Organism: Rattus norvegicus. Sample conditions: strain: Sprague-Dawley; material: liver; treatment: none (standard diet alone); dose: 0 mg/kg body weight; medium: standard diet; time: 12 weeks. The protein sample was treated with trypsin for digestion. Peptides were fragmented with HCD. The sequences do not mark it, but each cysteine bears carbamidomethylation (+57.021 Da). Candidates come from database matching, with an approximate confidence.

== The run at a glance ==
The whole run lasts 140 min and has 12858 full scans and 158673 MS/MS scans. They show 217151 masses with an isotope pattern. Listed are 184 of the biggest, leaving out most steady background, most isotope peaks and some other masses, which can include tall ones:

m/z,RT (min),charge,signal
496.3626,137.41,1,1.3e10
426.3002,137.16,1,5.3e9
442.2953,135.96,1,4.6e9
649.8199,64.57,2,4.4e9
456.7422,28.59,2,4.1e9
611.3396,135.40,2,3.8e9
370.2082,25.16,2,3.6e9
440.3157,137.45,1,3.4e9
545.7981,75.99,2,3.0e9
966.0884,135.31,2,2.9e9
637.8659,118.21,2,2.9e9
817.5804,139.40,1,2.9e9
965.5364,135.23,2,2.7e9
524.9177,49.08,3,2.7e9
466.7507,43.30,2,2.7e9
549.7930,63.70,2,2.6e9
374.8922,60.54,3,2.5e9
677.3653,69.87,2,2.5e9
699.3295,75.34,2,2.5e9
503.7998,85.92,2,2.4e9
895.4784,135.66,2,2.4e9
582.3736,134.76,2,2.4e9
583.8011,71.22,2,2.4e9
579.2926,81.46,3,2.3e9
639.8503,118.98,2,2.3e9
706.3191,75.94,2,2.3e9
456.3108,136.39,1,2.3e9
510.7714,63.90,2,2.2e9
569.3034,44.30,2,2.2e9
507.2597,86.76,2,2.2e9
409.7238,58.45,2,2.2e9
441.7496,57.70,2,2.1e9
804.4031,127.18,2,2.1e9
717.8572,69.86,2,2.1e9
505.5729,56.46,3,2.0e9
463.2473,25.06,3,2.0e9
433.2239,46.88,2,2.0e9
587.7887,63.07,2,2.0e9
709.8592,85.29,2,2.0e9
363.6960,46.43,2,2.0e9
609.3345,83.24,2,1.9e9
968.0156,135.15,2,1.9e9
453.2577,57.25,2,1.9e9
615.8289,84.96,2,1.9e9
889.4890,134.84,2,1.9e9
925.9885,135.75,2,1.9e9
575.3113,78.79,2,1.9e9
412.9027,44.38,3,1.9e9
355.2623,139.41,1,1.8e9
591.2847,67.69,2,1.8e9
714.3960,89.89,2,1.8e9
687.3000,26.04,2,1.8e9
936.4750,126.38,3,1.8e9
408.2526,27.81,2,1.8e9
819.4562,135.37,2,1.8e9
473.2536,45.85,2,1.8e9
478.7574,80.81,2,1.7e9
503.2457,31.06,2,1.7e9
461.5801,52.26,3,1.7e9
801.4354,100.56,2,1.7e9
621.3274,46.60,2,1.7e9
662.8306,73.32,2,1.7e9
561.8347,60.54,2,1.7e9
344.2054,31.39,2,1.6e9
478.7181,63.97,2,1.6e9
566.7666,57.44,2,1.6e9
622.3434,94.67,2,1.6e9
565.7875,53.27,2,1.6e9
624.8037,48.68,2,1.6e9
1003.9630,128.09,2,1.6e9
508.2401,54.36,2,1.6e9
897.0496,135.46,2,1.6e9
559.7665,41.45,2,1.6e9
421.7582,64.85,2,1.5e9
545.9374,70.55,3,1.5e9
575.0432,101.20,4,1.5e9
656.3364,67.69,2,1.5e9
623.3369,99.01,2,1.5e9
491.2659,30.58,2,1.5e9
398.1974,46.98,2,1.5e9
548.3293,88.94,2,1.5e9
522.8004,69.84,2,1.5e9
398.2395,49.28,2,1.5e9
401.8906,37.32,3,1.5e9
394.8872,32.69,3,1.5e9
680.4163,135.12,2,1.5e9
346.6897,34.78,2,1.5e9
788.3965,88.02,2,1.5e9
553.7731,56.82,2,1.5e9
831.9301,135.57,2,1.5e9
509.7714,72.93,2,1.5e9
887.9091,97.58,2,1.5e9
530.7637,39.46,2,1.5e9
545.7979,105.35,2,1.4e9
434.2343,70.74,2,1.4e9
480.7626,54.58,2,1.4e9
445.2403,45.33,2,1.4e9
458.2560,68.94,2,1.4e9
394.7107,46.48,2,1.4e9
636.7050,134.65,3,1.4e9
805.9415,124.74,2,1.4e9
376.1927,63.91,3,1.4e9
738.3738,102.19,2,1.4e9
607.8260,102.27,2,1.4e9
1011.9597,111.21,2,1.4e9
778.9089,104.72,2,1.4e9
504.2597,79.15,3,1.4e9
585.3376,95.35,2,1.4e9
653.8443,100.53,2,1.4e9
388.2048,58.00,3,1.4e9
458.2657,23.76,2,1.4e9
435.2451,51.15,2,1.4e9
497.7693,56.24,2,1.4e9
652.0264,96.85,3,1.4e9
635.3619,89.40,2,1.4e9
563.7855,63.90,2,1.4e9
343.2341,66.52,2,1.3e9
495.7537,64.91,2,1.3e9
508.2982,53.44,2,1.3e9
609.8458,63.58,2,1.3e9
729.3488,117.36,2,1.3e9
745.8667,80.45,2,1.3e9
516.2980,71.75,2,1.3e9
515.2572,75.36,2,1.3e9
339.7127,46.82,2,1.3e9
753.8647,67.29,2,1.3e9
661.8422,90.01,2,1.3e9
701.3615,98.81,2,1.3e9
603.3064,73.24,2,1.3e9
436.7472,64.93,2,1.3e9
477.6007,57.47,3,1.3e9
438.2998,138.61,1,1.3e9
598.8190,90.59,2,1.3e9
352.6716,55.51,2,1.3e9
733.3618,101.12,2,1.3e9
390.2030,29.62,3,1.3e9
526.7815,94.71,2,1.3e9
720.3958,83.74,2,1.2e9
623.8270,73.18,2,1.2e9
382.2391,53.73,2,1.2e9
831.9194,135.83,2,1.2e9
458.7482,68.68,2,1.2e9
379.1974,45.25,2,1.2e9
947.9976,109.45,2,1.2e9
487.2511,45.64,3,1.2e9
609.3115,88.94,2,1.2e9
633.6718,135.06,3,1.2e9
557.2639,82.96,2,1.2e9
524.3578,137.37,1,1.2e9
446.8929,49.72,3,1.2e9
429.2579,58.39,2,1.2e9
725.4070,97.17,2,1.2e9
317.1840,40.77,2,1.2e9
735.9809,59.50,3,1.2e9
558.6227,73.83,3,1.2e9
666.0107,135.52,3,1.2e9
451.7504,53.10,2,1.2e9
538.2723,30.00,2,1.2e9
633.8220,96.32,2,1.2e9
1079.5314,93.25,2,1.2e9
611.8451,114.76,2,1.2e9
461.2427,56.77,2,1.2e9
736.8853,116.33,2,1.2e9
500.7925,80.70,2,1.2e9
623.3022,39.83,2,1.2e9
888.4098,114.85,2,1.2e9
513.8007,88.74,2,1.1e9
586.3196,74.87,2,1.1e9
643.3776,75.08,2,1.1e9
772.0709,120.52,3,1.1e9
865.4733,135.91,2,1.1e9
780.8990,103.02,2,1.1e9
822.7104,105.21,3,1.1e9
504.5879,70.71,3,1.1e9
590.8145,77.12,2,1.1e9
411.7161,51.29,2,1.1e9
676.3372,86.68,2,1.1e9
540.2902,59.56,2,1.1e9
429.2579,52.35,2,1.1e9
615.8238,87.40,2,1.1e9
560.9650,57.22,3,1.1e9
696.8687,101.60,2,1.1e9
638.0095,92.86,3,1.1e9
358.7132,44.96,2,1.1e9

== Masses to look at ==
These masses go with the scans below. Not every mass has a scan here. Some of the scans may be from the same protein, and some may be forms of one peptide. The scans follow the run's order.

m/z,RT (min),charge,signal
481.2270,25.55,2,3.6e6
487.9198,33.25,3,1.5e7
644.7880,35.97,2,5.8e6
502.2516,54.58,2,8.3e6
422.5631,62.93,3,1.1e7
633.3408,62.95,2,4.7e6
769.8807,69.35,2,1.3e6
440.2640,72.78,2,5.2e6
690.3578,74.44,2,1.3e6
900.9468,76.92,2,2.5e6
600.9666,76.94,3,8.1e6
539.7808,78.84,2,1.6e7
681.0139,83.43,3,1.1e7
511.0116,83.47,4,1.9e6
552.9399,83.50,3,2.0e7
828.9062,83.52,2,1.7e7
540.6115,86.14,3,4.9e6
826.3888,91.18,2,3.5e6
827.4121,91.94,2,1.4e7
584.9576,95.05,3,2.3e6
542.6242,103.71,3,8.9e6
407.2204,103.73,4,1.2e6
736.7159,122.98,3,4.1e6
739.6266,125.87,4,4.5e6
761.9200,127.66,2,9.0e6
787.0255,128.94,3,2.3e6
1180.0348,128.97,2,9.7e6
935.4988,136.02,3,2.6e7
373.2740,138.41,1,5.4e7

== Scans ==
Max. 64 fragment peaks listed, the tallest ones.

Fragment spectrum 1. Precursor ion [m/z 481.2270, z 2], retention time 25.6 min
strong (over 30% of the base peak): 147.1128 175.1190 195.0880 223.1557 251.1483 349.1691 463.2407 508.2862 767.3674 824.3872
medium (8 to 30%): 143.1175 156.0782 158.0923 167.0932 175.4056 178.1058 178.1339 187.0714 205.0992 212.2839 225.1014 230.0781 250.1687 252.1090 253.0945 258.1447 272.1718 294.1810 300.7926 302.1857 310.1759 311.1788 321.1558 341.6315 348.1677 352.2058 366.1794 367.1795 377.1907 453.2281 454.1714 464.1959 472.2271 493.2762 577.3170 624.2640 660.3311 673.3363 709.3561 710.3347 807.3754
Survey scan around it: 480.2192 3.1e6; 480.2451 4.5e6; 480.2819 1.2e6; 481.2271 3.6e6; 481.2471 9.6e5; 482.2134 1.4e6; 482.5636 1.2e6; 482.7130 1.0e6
Putative peptide: HGGSN(deam)GIYR - firm
Interpreted peaks: {"y1-NH3": 158.09, "a2": 167.09, "y1": 175.12, "b2": 195.09, "b3": 252.11, "y2-NH3": 321.16, "b5": 454.17, "p-H2O²⁺": 472.23, "y4": 508.29, "y7": 767.37, "y8": 824.39}

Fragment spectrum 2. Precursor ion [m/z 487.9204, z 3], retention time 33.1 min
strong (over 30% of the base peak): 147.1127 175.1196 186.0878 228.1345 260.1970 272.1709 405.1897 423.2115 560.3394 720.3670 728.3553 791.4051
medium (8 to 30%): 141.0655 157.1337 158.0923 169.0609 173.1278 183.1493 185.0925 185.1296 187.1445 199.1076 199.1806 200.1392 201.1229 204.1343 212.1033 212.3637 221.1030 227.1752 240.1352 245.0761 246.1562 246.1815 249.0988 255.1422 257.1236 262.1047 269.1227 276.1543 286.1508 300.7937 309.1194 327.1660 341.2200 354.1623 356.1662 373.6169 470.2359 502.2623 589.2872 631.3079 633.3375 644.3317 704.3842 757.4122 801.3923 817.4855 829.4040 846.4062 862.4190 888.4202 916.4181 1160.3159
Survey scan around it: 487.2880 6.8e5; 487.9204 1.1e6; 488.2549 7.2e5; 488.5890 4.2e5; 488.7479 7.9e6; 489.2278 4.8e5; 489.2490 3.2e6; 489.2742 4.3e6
Putative peptide: ERHPLTPETEPR - firm
Interpreted peaks: {"y1-NH3": 158.09, "y1": 175.12, "y2-NH3": 255.14, "b2-NH3": 269.12, "y2": 272.17, "b2": 286.15, "y6-NH3²⁺": 356.17, "b3": 423.21, "y4": 502.26, "y5": 631.31, "b5": 633.34, "b11²⁺": 644.33, "y6": 728.36, "y7": 829.40}

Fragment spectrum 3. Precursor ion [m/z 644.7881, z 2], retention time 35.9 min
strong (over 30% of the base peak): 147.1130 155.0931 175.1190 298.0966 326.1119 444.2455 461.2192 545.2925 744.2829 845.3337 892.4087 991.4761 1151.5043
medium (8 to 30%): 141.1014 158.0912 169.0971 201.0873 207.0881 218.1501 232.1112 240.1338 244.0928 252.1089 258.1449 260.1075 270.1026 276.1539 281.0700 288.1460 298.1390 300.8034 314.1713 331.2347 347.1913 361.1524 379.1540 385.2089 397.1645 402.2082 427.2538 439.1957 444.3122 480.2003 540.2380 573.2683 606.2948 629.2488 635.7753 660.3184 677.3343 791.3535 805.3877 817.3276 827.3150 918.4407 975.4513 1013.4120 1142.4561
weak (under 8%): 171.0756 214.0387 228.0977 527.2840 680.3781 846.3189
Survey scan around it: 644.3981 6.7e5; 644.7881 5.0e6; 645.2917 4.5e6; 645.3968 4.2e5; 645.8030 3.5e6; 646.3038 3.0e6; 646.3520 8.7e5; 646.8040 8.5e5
Putative peptide: HCVTMDTPAEK - firm
Interpreted peaks: {"int PA-CO": 141.10, "y1": 147.11, "int PA": 169.10, "int AE": 201.09, "int CV-CO": 232.11, "y2-H2O": 258.14, "int CV": 260.11, "a2": 270.10, "y2": 276.15, "b2": 298.10, "int PAE": 298.14, "y3": 347.19, "int CVT": 361.15, "b3-H2O": 379.15, "b3": 397.16, "y4": 444.25, "b4-H2O": 480.20, "y5-H2O": 527.28, "y5": 545.29, "b5": 629.25, "p-H2O²⁺": 635.78, "y6": 660.32, "b6": 744.28, "y7": 791.35, "a7": 817.33, "b7-H2O": 827.32, "b7": 845.33, "y8": 892.41, "y9": 991.48, "b9": 1013.41, "b10": 1142.46, "y10": 1151.50}

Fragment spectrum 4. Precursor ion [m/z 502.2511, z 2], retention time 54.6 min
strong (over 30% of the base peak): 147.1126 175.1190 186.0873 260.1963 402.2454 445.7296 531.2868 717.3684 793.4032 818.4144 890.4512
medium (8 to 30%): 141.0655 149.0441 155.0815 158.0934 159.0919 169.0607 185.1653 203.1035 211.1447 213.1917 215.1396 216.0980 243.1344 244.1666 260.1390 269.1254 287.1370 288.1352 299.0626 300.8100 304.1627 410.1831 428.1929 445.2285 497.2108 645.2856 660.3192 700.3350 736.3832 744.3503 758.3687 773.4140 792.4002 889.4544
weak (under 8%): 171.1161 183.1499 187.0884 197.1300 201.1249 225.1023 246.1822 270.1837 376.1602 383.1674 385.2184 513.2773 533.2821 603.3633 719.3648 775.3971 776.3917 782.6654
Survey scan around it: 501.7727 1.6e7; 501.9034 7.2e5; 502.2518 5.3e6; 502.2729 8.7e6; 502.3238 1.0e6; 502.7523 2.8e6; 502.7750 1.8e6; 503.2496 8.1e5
Putative peptide: ANTWEGGIR - firm
Interpreted peaks: {"a2": 158.09, "imm. W": 159.09, "b2-NH3": 169.06, "y1": 175.12, "b2": 186.09, "b2 iso1": 187.09, "int NT": 216.10, "int TW-CO": 260.14, "b3-H2O": 269.13, "b3": 287.14, "int TW": 288.14, "y4-NH3": 385.22, "y4": 402.25, "y5-H2O": 513.28, "y5": 531.29, "y6-NH3": 700.34, "y6": 717.37, "y7": 818.41}

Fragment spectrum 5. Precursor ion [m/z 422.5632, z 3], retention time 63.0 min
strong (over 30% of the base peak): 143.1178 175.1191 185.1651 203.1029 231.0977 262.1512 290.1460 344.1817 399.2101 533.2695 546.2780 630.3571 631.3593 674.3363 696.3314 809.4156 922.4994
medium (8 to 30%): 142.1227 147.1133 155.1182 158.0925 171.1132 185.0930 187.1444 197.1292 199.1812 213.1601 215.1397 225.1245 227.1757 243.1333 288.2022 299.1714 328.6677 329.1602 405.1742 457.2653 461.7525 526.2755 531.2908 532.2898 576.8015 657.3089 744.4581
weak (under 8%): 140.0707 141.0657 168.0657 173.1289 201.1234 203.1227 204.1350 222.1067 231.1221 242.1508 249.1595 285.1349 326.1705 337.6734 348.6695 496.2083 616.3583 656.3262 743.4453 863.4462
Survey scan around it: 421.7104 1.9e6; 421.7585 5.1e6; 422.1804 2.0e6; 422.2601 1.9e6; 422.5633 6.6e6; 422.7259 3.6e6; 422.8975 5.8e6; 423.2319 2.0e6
Putative peptide: ITELLYKDDR - firm
Interpreted peaks: {"y1-NH3": 158.09, "y1": 175.12, "a2": 187.14, "b2-H2O": 197.13, "int LL-CO": 199.18, "int TE-CO": 203.10, "b2": 215.14, "int EL-H2O": 225.12, "int LL": 227.18, "int TE": 231.10, "int EL": 243.13, "y2": 290.15, "b3-H2O": 326.17, "b3": 344.18, "y5²⁺": 348.67, "y3": 405.17, "b4": 457.27, "y7²⁺": 461.75, "y8²⁺": 526.28, "y4": 533.27, "y9²⁺": 576.80, "y5": 696.33, "y6": 809.42, "y7": 922.50}

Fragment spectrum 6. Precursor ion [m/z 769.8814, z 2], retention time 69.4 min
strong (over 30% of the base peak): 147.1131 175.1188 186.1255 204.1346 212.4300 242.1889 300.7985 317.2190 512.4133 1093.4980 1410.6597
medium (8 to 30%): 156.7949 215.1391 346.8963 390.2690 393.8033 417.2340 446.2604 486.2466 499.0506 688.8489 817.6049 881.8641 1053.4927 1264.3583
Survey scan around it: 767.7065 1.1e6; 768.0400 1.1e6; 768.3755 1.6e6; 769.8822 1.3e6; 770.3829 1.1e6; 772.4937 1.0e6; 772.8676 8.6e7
Putative peptide: KLEN(deam)CNYAVELGK - tentative / KIEN(deam)CNYAVELGK - tentative
Interpreted peaks (first sequence): {"y1": 147.11, "y2-H2O": 186.13, "y2": 204.13, "b2": 242.19, "y3": 317.22, "y4": 446.26, "y9": 1053.49, "b9": 1093.50, "y12": 1410.66}

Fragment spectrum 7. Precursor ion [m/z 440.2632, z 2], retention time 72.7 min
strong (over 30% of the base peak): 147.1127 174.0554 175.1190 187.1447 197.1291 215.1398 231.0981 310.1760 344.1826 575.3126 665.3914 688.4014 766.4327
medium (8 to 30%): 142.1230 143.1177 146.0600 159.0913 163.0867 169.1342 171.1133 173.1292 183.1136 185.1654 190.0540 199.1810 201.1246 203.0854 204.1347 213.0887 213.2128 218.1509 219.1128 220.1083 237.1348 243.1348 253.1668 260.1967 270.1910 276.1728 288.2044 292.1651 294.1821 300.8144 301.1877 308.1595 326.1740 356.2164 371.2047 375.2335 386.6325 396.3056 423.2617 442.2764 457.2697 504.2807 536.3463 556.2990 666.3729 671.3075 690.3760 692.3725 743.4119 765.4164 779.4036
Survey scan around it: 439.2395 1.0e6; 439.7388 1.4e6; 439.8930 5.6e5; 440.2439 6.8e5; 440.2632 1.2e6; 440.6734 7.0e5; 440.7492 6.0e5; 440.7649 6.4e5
Against scan 5, this peptide measures about 386.16 Da lighter. Recurring here: scan 5's b2, b3 and b4. Shifted by that mass: scan 5's y4 to 147.11 (y1 here), y5 to 310.18 (y2 here), y6 to 423.26 (y3 here), y7 to 536.35 (y4 here).
Putative peptide: ITELLYK - firm
Interpreted peaks: {"y1": 147.11, "a2": 187.14, "b2-H2O": 197.13, "b2": 215.14, "y2-H2O": 292.17, "y2": 310.18, "b3-H2O": 326.17, "b3": 344.18, "int ELL": 356.22, "y3": 423.26, "b4": 457.27, "y4": 536.35, "y5": 665.39, "y6": 766.43}

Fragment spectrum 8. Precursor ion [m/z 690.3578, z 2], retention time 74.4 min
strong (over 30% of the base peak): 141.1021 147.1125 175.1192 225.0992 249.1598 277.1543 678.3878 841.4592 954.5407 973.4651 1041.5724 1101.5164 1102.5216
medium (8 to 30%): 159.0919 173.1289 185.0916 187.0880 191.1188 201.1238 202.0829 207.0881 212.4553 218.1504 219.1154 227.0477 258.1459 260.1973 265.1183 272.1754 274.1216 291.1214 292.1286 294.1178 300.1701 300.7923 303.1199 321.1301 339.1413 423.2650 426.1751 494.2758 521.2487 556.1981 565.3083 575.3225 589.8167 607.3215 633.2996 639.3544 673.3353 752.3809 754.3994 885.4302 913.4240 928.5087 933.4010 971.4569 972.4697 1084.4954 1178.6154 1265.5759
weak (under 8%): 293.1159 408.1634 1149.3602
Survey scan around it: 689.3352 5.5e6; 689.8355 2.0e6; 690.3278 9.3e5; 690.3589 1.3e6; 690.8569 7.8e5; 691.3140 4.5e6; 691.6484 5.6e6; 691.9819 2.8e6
Putative peptide: NSHSLYLAGVYR - firm
Interpreted peaks: {"y1": 175.12, "b2": 202.08, "b3-H2O": 321.13, "b3": 339.14, "b4-H2O": 408.16, "b4": 426.18, "y4": 494.28, "b5-H2O": 521.25, "y5": 565.31, "y10²⁺": 589.82, "y6": 678.39, "y7": 841.46, "y8": 954.54, "y9": 1041.57, "y10": 1178.62}

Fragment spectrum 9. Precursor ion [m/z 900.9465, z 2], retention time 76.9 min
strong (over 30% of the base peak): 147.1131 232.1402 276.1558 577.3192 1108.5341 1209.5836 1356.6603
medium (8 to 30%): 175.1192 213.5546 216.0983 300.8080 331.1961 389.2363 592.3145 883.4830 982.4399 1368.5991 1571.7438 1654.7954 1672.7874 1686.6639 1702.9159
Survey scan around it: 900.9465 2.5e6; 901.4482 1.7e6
Putative peptide: KTSQFTSSDLESTLEK - firm
Interpreted peaks: {"y1": 147.11, "int SQ": 216.10, "y2": 276.16, "y3": 389.24, "y5": 577.32, "b5": 592.31, "b9": 982.44, "y10": 1108.53, "y11": 1209.58, "y12": 1356.66, "y14": 1571.74, "b15": 1654.80, "y15": 1672.79}

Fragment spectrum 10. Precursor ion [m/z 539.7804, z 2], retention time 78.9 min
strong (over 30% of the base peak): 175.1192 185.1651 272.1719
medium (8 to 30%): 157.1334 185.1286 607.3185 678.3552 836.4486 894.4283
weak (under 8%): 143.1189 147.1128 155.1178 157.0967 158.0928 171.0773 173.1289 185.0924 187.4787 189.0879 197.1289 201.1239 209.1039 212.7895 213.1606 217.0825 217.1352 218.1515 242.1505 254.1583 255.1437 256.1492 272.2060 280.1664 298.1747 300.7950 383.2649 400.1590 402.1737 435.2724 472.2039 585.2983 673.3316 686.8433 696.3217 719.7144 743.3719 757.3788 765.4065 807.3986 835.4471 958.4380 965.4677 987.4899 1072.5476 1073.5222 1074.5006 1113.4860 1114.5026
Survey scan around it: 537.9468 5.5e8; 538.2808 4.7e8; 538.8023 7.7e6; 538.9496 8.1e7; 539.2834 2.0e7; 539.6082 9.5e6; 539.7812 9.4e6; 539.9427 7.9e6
Putative peptide: LASEAGDFLR - firm
Interpreted peaks: {"a2": 157.13, "y1-NH3": 158.09, "y1": 175.12, "b2": 185.13, "y3": 435.27, "y5": 607.32, "y6": 678.36, "y7": 807.40, "y8": 894.43, "y9": 965.47}

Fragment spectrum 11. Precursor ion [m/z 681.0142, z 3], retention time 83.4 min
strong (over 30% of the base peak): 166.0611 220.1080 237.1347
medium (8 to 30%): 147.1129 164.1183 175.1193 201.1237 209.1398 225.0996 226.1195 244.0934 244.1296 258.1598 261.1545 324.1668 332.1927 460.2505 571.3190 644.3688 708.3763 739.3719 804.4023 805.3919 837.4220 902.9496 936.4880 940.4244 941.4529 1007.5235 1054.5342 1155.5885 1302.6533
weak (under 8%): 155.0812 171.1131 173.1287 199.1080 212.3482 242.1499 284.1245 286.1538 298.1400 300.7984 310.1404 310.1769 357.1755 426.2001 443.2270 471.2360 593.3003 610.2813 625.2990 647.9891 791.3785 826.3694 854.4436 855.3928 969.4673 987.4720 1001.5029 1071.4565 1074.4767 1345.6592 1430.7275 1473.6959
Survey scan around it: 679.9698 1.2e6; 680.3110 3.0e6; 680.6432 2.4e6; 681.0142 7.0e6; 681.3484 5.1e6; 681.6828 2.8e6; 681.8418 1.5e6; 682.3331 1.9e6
Putative peptide: VHSSSLQFTLHCALQANK - firm
Interpreted peaks: {"y1": 147.11, "int SL-CO": 173.13, "int SL": 201.12, "a2": 209.14, "int HS": 225.10, "b2": 237.13, "int LQ": 242.15, "y2-NH3": 244.13, "y2": 261.15, "b3": 324.17, "y3": 332.19, "y4-NH3": 443.23, "y4": 460.25, "y8²⁺": 471.24, "b6-H2O": 593.30, "y6": 644.37, "y17³⁺": 647.99, "b7": 739.37, "y7": 804.40, "y16²⁺": 902.95, "y8": 941.45, "b9-H2O": 969.47, "b9": 987.47, "y9": 1054.53, "y10": 1155.59, "y11": 1302.65, "y12": 1430.73}

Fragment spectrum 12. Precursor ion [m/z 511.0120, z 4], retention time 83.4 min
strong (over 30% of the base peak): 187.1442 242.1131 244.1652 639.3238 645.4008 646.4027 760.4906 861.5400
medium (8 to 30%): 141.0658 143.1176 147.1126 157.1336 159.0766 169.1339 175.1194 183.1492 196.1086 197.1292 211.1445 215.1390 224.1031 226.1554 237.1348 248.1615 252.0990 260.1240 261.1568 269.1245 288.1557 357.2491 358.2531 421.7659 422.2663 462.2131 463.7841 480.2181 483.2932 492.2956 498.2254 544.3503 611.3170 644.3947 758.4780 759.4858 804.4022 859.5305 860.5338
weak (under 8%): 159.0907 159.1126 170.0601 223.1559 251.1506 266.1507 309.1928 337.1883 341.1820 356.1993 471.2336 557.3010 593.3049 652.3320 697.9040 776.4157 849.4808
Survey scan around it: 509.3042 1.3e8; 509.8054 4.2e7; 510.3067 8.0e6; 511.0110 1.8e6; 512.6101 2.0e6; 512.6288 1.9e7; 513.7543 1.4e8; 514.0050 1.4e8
Same neutral mass as scan 11, at another charge and at about the same time. Shared peaks include scan 11's b2, y1, y2, y7 and y8²⁺.
Putative peptide: VHSSSLQFTLHCALQANK - good
Interpreted peaks: {"y1": 147.11, "b2": 237.13, "y2": 261.16, "y8²⁺": 471.23, "b5-H2O": 480.22, "b5": 498.23, "b6-H2O": 593.30, "b6": 611.32, "y7": 804.40}

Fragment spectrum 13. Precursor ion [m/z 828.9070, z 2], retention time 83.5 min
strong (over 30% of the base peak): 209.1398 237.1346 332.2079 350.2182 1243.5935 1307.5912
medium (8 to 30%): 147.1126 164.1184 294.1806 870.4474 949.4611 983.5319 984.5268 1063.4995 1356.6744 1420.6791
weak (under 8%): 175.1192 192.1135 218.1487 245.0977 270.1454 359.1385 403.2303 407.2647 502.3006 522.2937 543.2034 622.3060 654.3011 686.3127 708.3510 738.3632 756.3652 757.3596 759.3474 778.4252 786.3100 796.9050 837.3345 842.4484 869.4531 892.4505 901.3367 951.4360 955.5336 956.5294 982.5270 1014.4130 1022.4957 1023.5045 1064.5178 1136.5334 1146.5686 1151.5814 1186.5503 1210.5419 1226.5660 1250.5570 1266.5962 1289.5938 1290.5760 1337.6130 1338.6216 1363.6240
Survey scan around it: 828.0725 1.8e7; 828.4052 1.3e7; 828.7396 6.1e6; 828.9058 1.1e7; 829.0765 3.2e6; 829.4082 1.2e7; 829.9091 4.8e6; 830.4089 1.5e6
Putative peptide: HVIPM(ox)NPNTDDLFK - firm
Interpreted peaks: {"y1": 147.11, "a2": 209.14, "b2": 237.13, "y2": 294.18, "b3-H2O": 332.21, "b3": 350.22, "int PM(ox)N": 359.14, "y3": 407.26, "y4": 522.29, "int PNTDD": 543.20, "y11²⁺": 654.30, "b6": 708.35, "y6": 738.36, "p-CH4SO²⁺": 796.91, "y8": 949.46, "y9": 1063.50, "b11-CH4SO": 1186.55, "y10": 1210.54, "y11-CH4SO": 1243.59, "b11": 1250.56, "y11-H2O": 1289.59, "y11-NH3": 1290.58, "y11": 1307.59, "y12-CH4SO": 1356.67, "b12": 1363.62, "y12": 1420.68}
Further peaks fit a co-eluting peptide: TSRPENAIIYSNNEDFQVGQAK [z=3] - y2 218.15, y4 403.23, y5 502.30, b7 756.37, y8 892.45, b9 982.53

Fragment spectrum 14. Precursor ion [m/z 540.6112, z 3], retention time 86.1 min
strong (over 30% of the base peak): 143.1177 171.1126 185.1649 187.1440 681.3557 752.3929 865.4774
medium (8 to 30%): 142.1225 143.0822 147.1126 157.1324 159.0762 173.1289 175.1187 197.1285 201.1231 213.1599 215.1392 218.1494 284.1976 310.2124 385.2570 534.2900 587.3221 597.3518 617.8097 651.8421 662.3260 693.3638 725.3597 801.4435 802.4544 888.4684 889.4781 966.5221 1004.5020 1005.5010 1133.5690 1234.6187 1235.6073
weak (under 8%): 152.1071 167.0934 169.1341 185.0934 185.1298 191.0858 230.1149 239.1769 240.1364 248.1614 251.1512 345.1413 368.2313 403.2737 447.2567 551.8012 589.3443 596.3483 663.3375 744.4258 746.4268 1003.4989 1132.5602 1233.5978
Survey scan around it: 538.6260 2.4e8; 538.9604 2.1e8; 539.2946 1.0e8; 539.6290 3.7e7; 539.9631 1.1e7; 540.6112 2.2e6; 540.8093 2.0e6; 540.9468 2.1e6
Putative peptide: AVM(ox)EALRDEGFPIR - firm
Interpreted peaks: {"a2": 143.12, "b2": 171.11, "y1": 175.12, "y3-NH3": 368.23, "y3": 385.26, "y9²⁺": 551.80, "y10²⁺": 587.32, "y5": 589.34, "y11²⁺": 651.84, "y12-CH4SO²⁺": 693.36, "y12²⁺": 725.36}

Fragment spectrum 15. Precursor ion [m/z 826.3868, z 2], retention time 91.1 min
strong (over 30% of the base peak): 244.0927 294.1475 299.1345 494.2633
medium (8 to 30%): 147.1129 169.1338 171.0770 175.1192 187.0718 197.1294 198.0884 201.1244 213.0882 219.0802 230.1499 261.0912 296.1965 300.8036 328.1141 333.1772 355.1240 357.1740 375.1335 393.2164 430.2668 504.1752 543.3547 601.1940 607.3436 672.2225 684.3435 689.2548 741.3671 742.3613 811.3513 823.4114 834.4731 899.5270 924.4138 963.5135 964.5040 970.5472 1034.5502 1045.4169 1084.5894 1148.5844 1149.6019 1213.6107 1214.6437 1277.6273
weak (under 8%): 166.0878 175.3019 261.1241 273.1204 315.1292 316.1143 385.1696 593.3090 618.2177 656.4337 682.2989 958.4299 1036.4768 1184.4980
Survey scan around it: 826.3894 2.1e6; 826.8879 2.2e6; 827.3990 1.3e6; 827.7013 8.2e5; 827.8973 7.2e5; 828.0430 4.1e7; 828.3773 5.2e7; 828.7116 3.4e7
Putative peptide: AGDMENAENILTVM(ox)K - firm
Interpreted peaks: {"y1": 147.11, "int TV": 201.12, "y2-CH4SO": 230.15, "b3": 244.09, "int ME": 261.09, "y2": 294.15, "int ENA": 315.13, "int ENI": 357.17, "b4": 375.13, "y3": 393.22, "y4-CH4SO": 430.27, "y4": 494.26, "b5": 504.18, "b6-NH3": 601.19, "y5": 607.34, "b6": 618.22, "y6-CH4SO": 656.43, "b7-NH3": 672.22, "b7": 689.25, "y7": 834.47, "y8": 963.51, "y9": 1034.55, "b10": 1045.42, "y10": 1148.58, "y11": 1277.63}

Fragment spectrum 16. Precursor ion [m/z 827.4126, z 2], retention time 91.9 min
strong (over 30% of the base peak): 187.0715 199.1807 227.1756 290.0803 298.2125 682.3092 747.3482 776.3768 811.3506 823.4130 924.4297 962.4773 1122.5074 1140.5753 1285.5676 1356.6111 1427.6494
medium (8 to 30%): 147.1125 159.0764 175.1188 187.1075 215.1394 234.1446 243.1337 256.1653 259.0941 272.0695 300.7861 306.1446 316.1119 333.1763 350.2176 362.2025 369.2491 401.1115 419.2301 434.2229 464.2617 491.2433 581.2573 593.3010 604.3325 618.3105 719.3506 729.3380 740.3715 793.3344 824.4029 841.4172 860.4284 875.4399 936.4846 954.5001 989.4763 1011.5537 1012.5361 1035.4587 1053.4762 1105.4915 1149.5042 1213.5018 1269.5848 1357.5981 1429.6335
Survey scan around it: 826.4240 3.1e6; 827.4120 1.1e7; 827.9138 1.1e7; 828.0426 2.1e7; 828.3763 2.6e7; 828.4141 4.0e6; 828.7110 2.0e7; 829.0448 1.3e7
Putative peptide: LIAAYCSVGDIEGASK - firm
Interpreted peaks: {"y1": 147.11, "int AS": 159.08, "int EG": 187.07, "int SV": 187.11, "a2": 199.18, "int IE-CO": 215.14, "b2": 227.18, "y2": 234.14, "int IE": 243.13, "int IAA": 256.17, "b3": 298.21, "int AAY": 306.14, "y4": 362.20, "b4": 369.25, "int IAAY": 419.23, "y5": 491.24, "y6": 604.33, "y7": 719.35, "y8": 776.38, "b8-H2O": 860.43, "y9": 875.44, "y10": 962.48, "y11-NH3": 1105.49, "y11": 1122.51, "y12": 1285.57, "y13": 1356.61, "y14": 1427.65}
Further peaks fit a co-eluting peptide: VIHNEFTLGEECELETM(ox)TGEK [z=3] - y3 333.18, b3 350.22, y4 434.22, b4 464.26, y5 581.26, b5 593.30, y6 682.31, b6 740.37, y7 811.35, b7 841.42, y8 924.43, b8 954.50, y9 1053.48, y10 1213.50, b12 1429.63

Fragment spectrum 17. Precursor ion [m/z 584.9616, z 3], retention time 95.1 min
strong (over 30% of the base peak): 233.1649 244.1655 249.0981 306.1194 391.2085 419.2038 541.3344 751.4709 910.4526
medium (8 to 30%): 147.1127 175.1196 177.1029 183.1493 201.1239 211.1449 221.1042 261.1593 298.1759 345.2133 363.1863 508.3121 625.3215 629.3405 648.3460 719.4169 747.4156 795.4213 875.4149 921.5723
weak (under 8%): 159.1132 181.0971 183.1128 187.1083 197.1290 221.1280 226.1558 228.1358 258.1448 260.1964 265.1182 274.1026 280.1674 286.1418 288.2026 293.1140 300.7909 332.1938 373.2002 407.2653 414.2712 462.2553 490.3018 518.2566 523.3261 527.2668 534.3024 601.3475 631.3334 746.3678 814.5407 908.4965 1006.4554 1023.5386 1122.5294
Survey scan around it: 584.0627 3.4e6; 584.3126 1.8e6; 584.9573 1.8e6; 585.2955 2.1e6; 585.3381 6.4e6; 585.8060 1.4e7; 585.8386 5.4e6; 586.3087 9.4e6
Putative peptide: RYTLNVMEDLGEGQK - good
Interpreted peaks: {"y1": 147.11, "y2-NH3": 258.14, "y3": 332.19, "y5": 518.26, "b4": 534.30, "y6": 631.33, "b5": 648.35, "a6": 719.42, "y7": 746.37, "b6": 747.42, "y8": 875.41, "y9": 1006.46, "b9": 1122.53}

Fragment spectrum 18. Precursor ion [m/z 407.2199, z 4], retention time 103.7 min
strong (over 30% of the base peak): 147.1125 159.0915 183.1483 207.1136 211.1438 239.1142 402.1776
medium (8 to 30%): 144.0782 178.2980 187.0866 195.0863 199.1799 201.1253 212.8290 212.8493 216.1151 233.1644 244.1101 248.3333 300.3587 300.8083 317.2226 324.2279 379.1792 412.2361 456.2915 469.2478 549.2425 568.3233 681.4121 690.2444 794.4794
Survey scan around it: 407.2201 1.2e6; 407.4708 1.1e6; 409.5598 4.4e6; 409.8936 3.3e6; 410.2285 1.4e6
Putative peptide: THYFWPLLVGHQK - firm
Interpreted peaks: {"y1": 147.11, "imm. W": 159.09, "int PL-CO": 183.15, "int GH": 195.09, "int PL": 211.14, "b2": 239.11, "int PLL": 324.23, "b3": 402.18, "y3": 412.24, "y4": 469.25, "b4": 549.24, "y5": 568.32, "y6": 681.41, "y7": 794.48}

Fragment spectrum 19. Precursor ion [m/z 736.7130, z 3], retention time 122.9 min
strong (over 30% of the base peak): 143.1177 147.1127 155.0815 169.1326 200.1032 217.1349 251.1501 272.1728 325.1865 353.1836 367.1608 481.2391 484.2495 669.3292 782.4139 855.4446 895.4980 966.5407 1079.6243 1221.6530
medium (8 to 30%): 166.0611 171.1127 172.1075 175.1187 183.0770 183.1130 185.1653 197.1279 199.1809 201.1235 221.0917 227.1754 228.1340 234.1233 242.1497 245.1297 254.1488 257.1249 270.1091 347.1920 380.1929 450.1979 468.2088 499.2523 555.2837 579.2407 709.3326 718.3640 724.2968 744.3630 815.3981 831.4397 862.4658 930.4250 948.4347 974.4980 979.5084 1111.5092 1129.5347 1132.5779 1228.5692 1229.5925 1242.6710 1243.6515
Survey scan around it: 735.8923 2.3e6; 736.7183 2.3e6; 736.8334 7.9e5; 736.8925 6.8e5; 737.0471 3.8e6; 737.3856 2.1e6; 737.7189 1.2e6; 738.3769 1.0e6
Putative peptide: QAGIEPGPDTYLALLNAHAEK - firm
Interpreted peaks: {"int GI-CO": 143.12, "y1": 147.11, "int PG": 155.08, "int GI": 171.11, "a2": 172.11, "b2-NH3": 183.08, "int LL-CO": 199.18, "b2": 200.10, "int LL": 227.18, "int LN": 228.13, "int AGI": 242.15, "b3": 257.12, "int GPD": 270.11, "y3": 347.19, "b4-NH3": 353.18, "int PGPD": 367.16, "int PGPDT": 468.21, "b5-H2O": 481.24, "y4": 484.25, "b5": 499.25, "y5": 555.28, "y6": 669.33, "y7": 782.41, "y16²⁺": 855.44, "y8": 895.50, "b10-H2O": 948.43, "y9": 966.54, "y10": 1079.62, "b11-H2O": 1111.51, "b11": 1129.53, "y11": 1242.67}

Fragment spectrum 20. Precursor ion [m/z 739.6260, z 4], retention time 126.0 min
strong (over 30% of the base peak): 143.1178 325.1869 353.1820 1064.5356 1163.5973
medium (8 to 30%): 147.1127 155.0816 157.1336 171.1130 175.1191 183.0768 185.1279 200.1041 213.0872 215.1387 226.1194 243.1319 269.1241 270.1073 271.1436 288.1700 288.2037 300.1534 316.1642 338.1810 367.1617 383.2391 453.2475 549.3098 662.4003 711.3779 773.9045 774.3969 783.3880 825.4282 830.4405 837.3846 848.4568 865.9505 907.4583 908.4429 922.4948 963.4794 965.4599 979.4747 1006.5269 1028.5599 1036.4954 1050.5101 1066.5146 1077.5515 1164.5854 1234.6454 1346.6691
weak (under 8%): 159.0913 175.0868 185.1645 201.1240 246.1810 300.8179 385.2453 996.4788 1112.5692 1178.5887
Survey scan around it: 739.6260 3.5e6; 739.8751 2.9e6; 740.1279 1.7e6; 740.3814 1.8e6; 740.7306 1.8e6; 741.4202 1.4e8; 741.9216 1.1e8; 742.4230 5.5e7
Putative peptide: (pyro)-QAGIEPGPDTYLALLNAHAEKGDIDHVK - good
Interpreted peaks: {"y1": 147.11, "a2": 155.08, "b2": 183.08, "y2": 246.18, "a4": 325.19, "b4": 353.18, "y3": 383.24, "y14²⁺": 773.90, "y7": 783.39, "y23³⁺": 825.43, "y15²⁺": 830.44, "y16²⁺": 865.95, "y17²⁺": 922.49, "b26-H2O²⁺": 1346.67}

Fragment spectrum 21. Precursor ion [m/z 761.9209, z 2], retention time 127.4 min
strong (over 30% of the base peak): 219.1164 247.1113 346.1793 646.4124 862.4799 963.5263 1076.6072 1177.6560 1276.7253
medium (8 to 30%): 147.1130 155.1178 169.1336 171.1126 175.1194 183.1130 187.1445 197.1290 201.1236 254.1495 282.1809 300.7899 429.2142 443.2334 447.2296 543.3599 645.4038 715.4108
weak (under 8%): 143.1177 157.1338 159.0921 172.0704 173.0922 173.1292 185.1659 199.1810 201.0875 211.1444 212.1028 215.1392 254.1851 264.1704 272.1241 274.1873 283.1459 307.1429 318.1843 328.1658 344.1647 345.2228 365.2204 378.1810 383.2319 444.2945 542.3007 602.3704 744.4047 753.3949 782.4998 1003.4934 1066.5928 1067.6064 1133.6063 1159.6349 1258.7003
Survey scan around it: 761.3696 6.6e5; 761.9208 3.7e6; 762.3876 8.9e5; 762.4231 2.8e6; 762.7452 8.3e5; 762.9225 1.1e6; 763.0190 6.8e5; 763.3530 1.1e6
Putative peptide: M(ox)VVTLTFGDVVAVR - firm
Interpreted peaks: {"int VA-CO": 143.12, "int VA": 171.11, "int VT-CO": 173.13, "y1": 175.12, "b2-CH4SO": 183.11, "int TL-CO": 187.14, "int TL-H2O": 197.13, "int VT": 201.12, "int TL": 215.14, "a2": 219.12, "b2": 247.11, "int GDV": 272.12, "y2": 274.19, "b3-CH4SO": 282.18, "a3": 318.18, "b3-H2O": 328.17, "y3": 345.22, "b3": 346.18, "b4-CH4SO": 383.23, "b4-H2O": 429.21, "y4": 444.29, "b4": 447.23, "b5-H2O": 542.30, "y5": 543.36, "y7": 715.41, "y8": 862.48, "y9": 963.53, "y10": 1076.61, "y11-H2O": 1159.63, "y11": 1177.66, "y12": 1276.73}

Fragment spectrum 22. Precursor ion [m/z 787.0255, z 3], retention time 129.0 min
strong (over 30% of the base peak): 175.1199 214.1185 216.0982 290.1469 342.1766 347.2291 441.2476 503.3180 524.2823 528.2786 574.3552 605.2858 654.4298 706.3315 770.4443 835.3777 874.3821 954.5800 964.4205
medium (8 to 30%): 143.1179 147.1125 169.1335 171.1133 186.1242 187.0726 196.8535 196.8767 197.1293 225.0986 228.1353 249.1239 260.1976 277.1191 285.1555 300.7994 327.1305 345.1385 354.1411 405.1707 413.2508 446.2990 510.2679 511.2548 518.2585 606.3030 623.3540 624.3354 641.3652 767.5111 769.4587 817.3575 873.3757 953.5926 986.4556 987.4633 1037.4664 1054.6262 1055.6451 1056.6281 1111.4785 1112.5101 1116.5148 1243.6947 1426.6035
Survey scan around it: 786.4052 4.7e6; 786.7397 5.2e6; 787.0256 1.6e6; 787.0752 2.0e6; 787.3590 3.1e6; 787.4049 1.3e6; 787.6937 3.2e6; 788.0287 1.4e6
Putative peptide: NTEISFQLGEEFEETSIDDR - firm
Interpreted peaks: {"y1": 175.12, "b2": 216.10, "y2": 290.15, "b3-H2O": 327.13, "b3": 345.14, "y3": 405.17, "y4": 518.26, "y5": 605.29, "y6": 706.33, "y7-H2O": 817.36, "y7": 835.38, "y8": 964.42, "y9": 1111.48, "y12": 1426.60}

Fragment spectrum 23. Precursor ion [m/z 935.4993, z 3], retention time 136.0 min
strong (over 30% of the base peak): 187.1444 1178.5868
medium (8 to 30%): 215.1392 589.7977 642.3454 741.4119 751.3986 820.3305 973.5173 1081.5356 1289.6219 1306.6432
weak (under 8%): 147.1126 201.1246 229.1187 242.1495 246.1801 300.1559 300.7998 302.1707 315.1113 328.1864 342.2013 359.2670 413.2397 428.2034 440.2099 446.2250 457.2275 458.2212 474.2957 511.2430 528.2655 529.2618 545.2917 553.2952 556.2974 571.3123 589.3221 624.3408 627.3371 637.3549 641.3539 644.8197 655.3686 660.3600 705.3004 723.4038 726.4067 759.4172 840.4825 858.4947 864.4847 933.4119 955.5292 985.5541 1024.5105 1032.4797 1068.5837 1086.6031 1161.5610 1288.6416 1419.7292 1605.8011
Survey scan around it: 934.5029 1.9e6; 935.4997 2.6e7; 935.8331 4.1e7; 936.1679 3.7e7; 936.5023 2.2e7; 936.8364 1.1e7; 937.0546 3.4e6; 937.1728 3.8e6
Putative peptide: TISSSLAVVDLIDAIQPGCINYDLVK - firm
Interpreted peaks: {"y1": 147.11, "a2": 187.14, "int IS": 201.12, "b2": 215.14, "int DL": 229.12, "int IQ": 242.15, "y2": 246.18, "int IDA": 300.16, "b3": 302.17, "int PGC": 315.11, "int VDL": 328.19, "int DLI": 342.20, "y3": 359.27, "int LIDA": 413.24, "int DLID": 457.23, "b5-H2O": 458.22, "y4": 474.30, "b6-H2O": 571.31, "b6": 589.32, "y10²⁺": 589.80, "y5": 637.35, "b7-H2O": 642.35, "y11-H2O²⁺": 644.82, "b7": 660.36, "int PGCINY": 705.30, "b8-H2O": 741.41, "y6": 751.40, "b8": 759.42, "b9-H2O": 840.48, "b9": 858.49, "y7": 864.48, "b10": 973.52, "y8": 1024.51, "b11-H2O": 1068.58, "y9": 1081.54, "b11": 1086.60, "y10-NH3": 1161.56, "y10": 1178.59, "y11-H2O": 1288.64, "y11-NH3": 1289.62, "y11": 1306.64, "y12": 1419.73, "y14": 1605.80}

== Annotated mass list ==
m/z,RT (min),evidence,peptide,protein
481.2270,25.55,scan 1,HGGSN(deam)GIYR,Sts
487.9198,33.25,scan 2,ERHPLTPETEPR,Sts
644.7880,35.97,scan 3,HCVTMDTPAEK,Lrpprc
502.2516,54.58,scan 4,ANTWEGGIR,Sts
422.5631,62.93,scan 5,ITELLYKDDR,Lrpprc
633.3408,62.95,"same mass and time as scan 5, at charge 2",ITELLYKDDR,Lrpprc
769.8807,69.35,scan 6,KLEN(deam)CNYAVELGK (I or L uncertain),Pls3
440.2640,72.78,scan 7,ITELLYK,Lrpprc
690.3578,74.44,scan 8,NSHSLYLAGVYR,Copg2
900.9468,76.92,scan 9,KTSQFTSSDLESTLEK,Lrpprc
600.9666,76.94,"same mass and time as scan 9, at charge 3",KTSQFTSSDLESTLEK,Lrpprc
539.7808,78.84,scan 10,LASEAGDFLR,Sts
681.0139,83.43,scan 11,VHSSSLQFTLHCALQANK,Lrpprc
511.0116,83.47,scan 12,VHSSSLQFTLHCALQANK,Lrpprc
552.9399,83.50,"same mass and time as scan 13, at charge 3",HVIPM(ox)NPNTDDLFK,Pls3
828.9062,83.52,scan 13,HVIPM(ox)NPNTDDLFK,Pls3
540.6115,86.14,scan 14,AVM(ox)EALRDEGFPIR,Lrpprc
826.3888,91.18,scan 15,AGDMENAENILTVM(ox)K,a variant or close relative of Lrpprc
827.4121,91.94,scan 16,LIAAYCSVGDIEGASK,Lrpprc
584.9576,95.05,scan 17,RYTLNVMEDLGEGQK,Pls3
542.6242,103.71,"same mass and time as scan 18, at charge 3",THYFWPLLVGHQK,Lrpprc
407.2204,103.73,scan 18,THYFWPLLVGHQK,Lrpprc
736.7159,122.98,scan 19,QAGIEPGPDTYLALLNAHAEK,Lrpprc
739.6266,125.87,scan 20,(pyro)-QAGIEPGPDTYLALLNAHAEKGDIDHVK,Lrpprc
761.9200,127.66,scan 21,M(ox)VVTLTFGDVVAVR,Fabp7
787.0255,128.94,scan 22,NTEISFQLGEEFEETSIDDR,Fabp7
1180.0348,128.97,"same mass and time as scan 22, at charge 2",NTEISFQLGEEFEETSIDDR,Fabp7
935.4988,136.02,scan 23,TISSSLAVVDLIDAIQPGCINYDLVK,Pls3
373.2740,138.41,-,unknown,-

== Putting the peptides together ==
- Scans 1, 2, 4 and 10: 4 peptides of Steryl-sulfatase (Sts, P15589). These scans cover residues 263-272, 356-364, 368-376 and 510-521 of its 577 residues.
- Scans 3, 5, 7, 9, 11, 12, 14, 15, 16, 18, 19 and 20: 11 peptides of Leucine-rich PPR motif-containing protein, mitochondrial (Lrpprc, Q5SGE0) or of its close relatives.
- Scans 6, 13, 17 and 23: 4 peptides of Plastin-3 (Pls3, Q63598). These scans cover residues 145-158, 459-471, 504-518 and 548-573 of its 630 residues.
- Scans 21 and 22: 2 peptides of Fatty acid-binding protein, brain (Fabp7, P55051). These scans cover residues 60-79 and 114-127 of its 132 residues.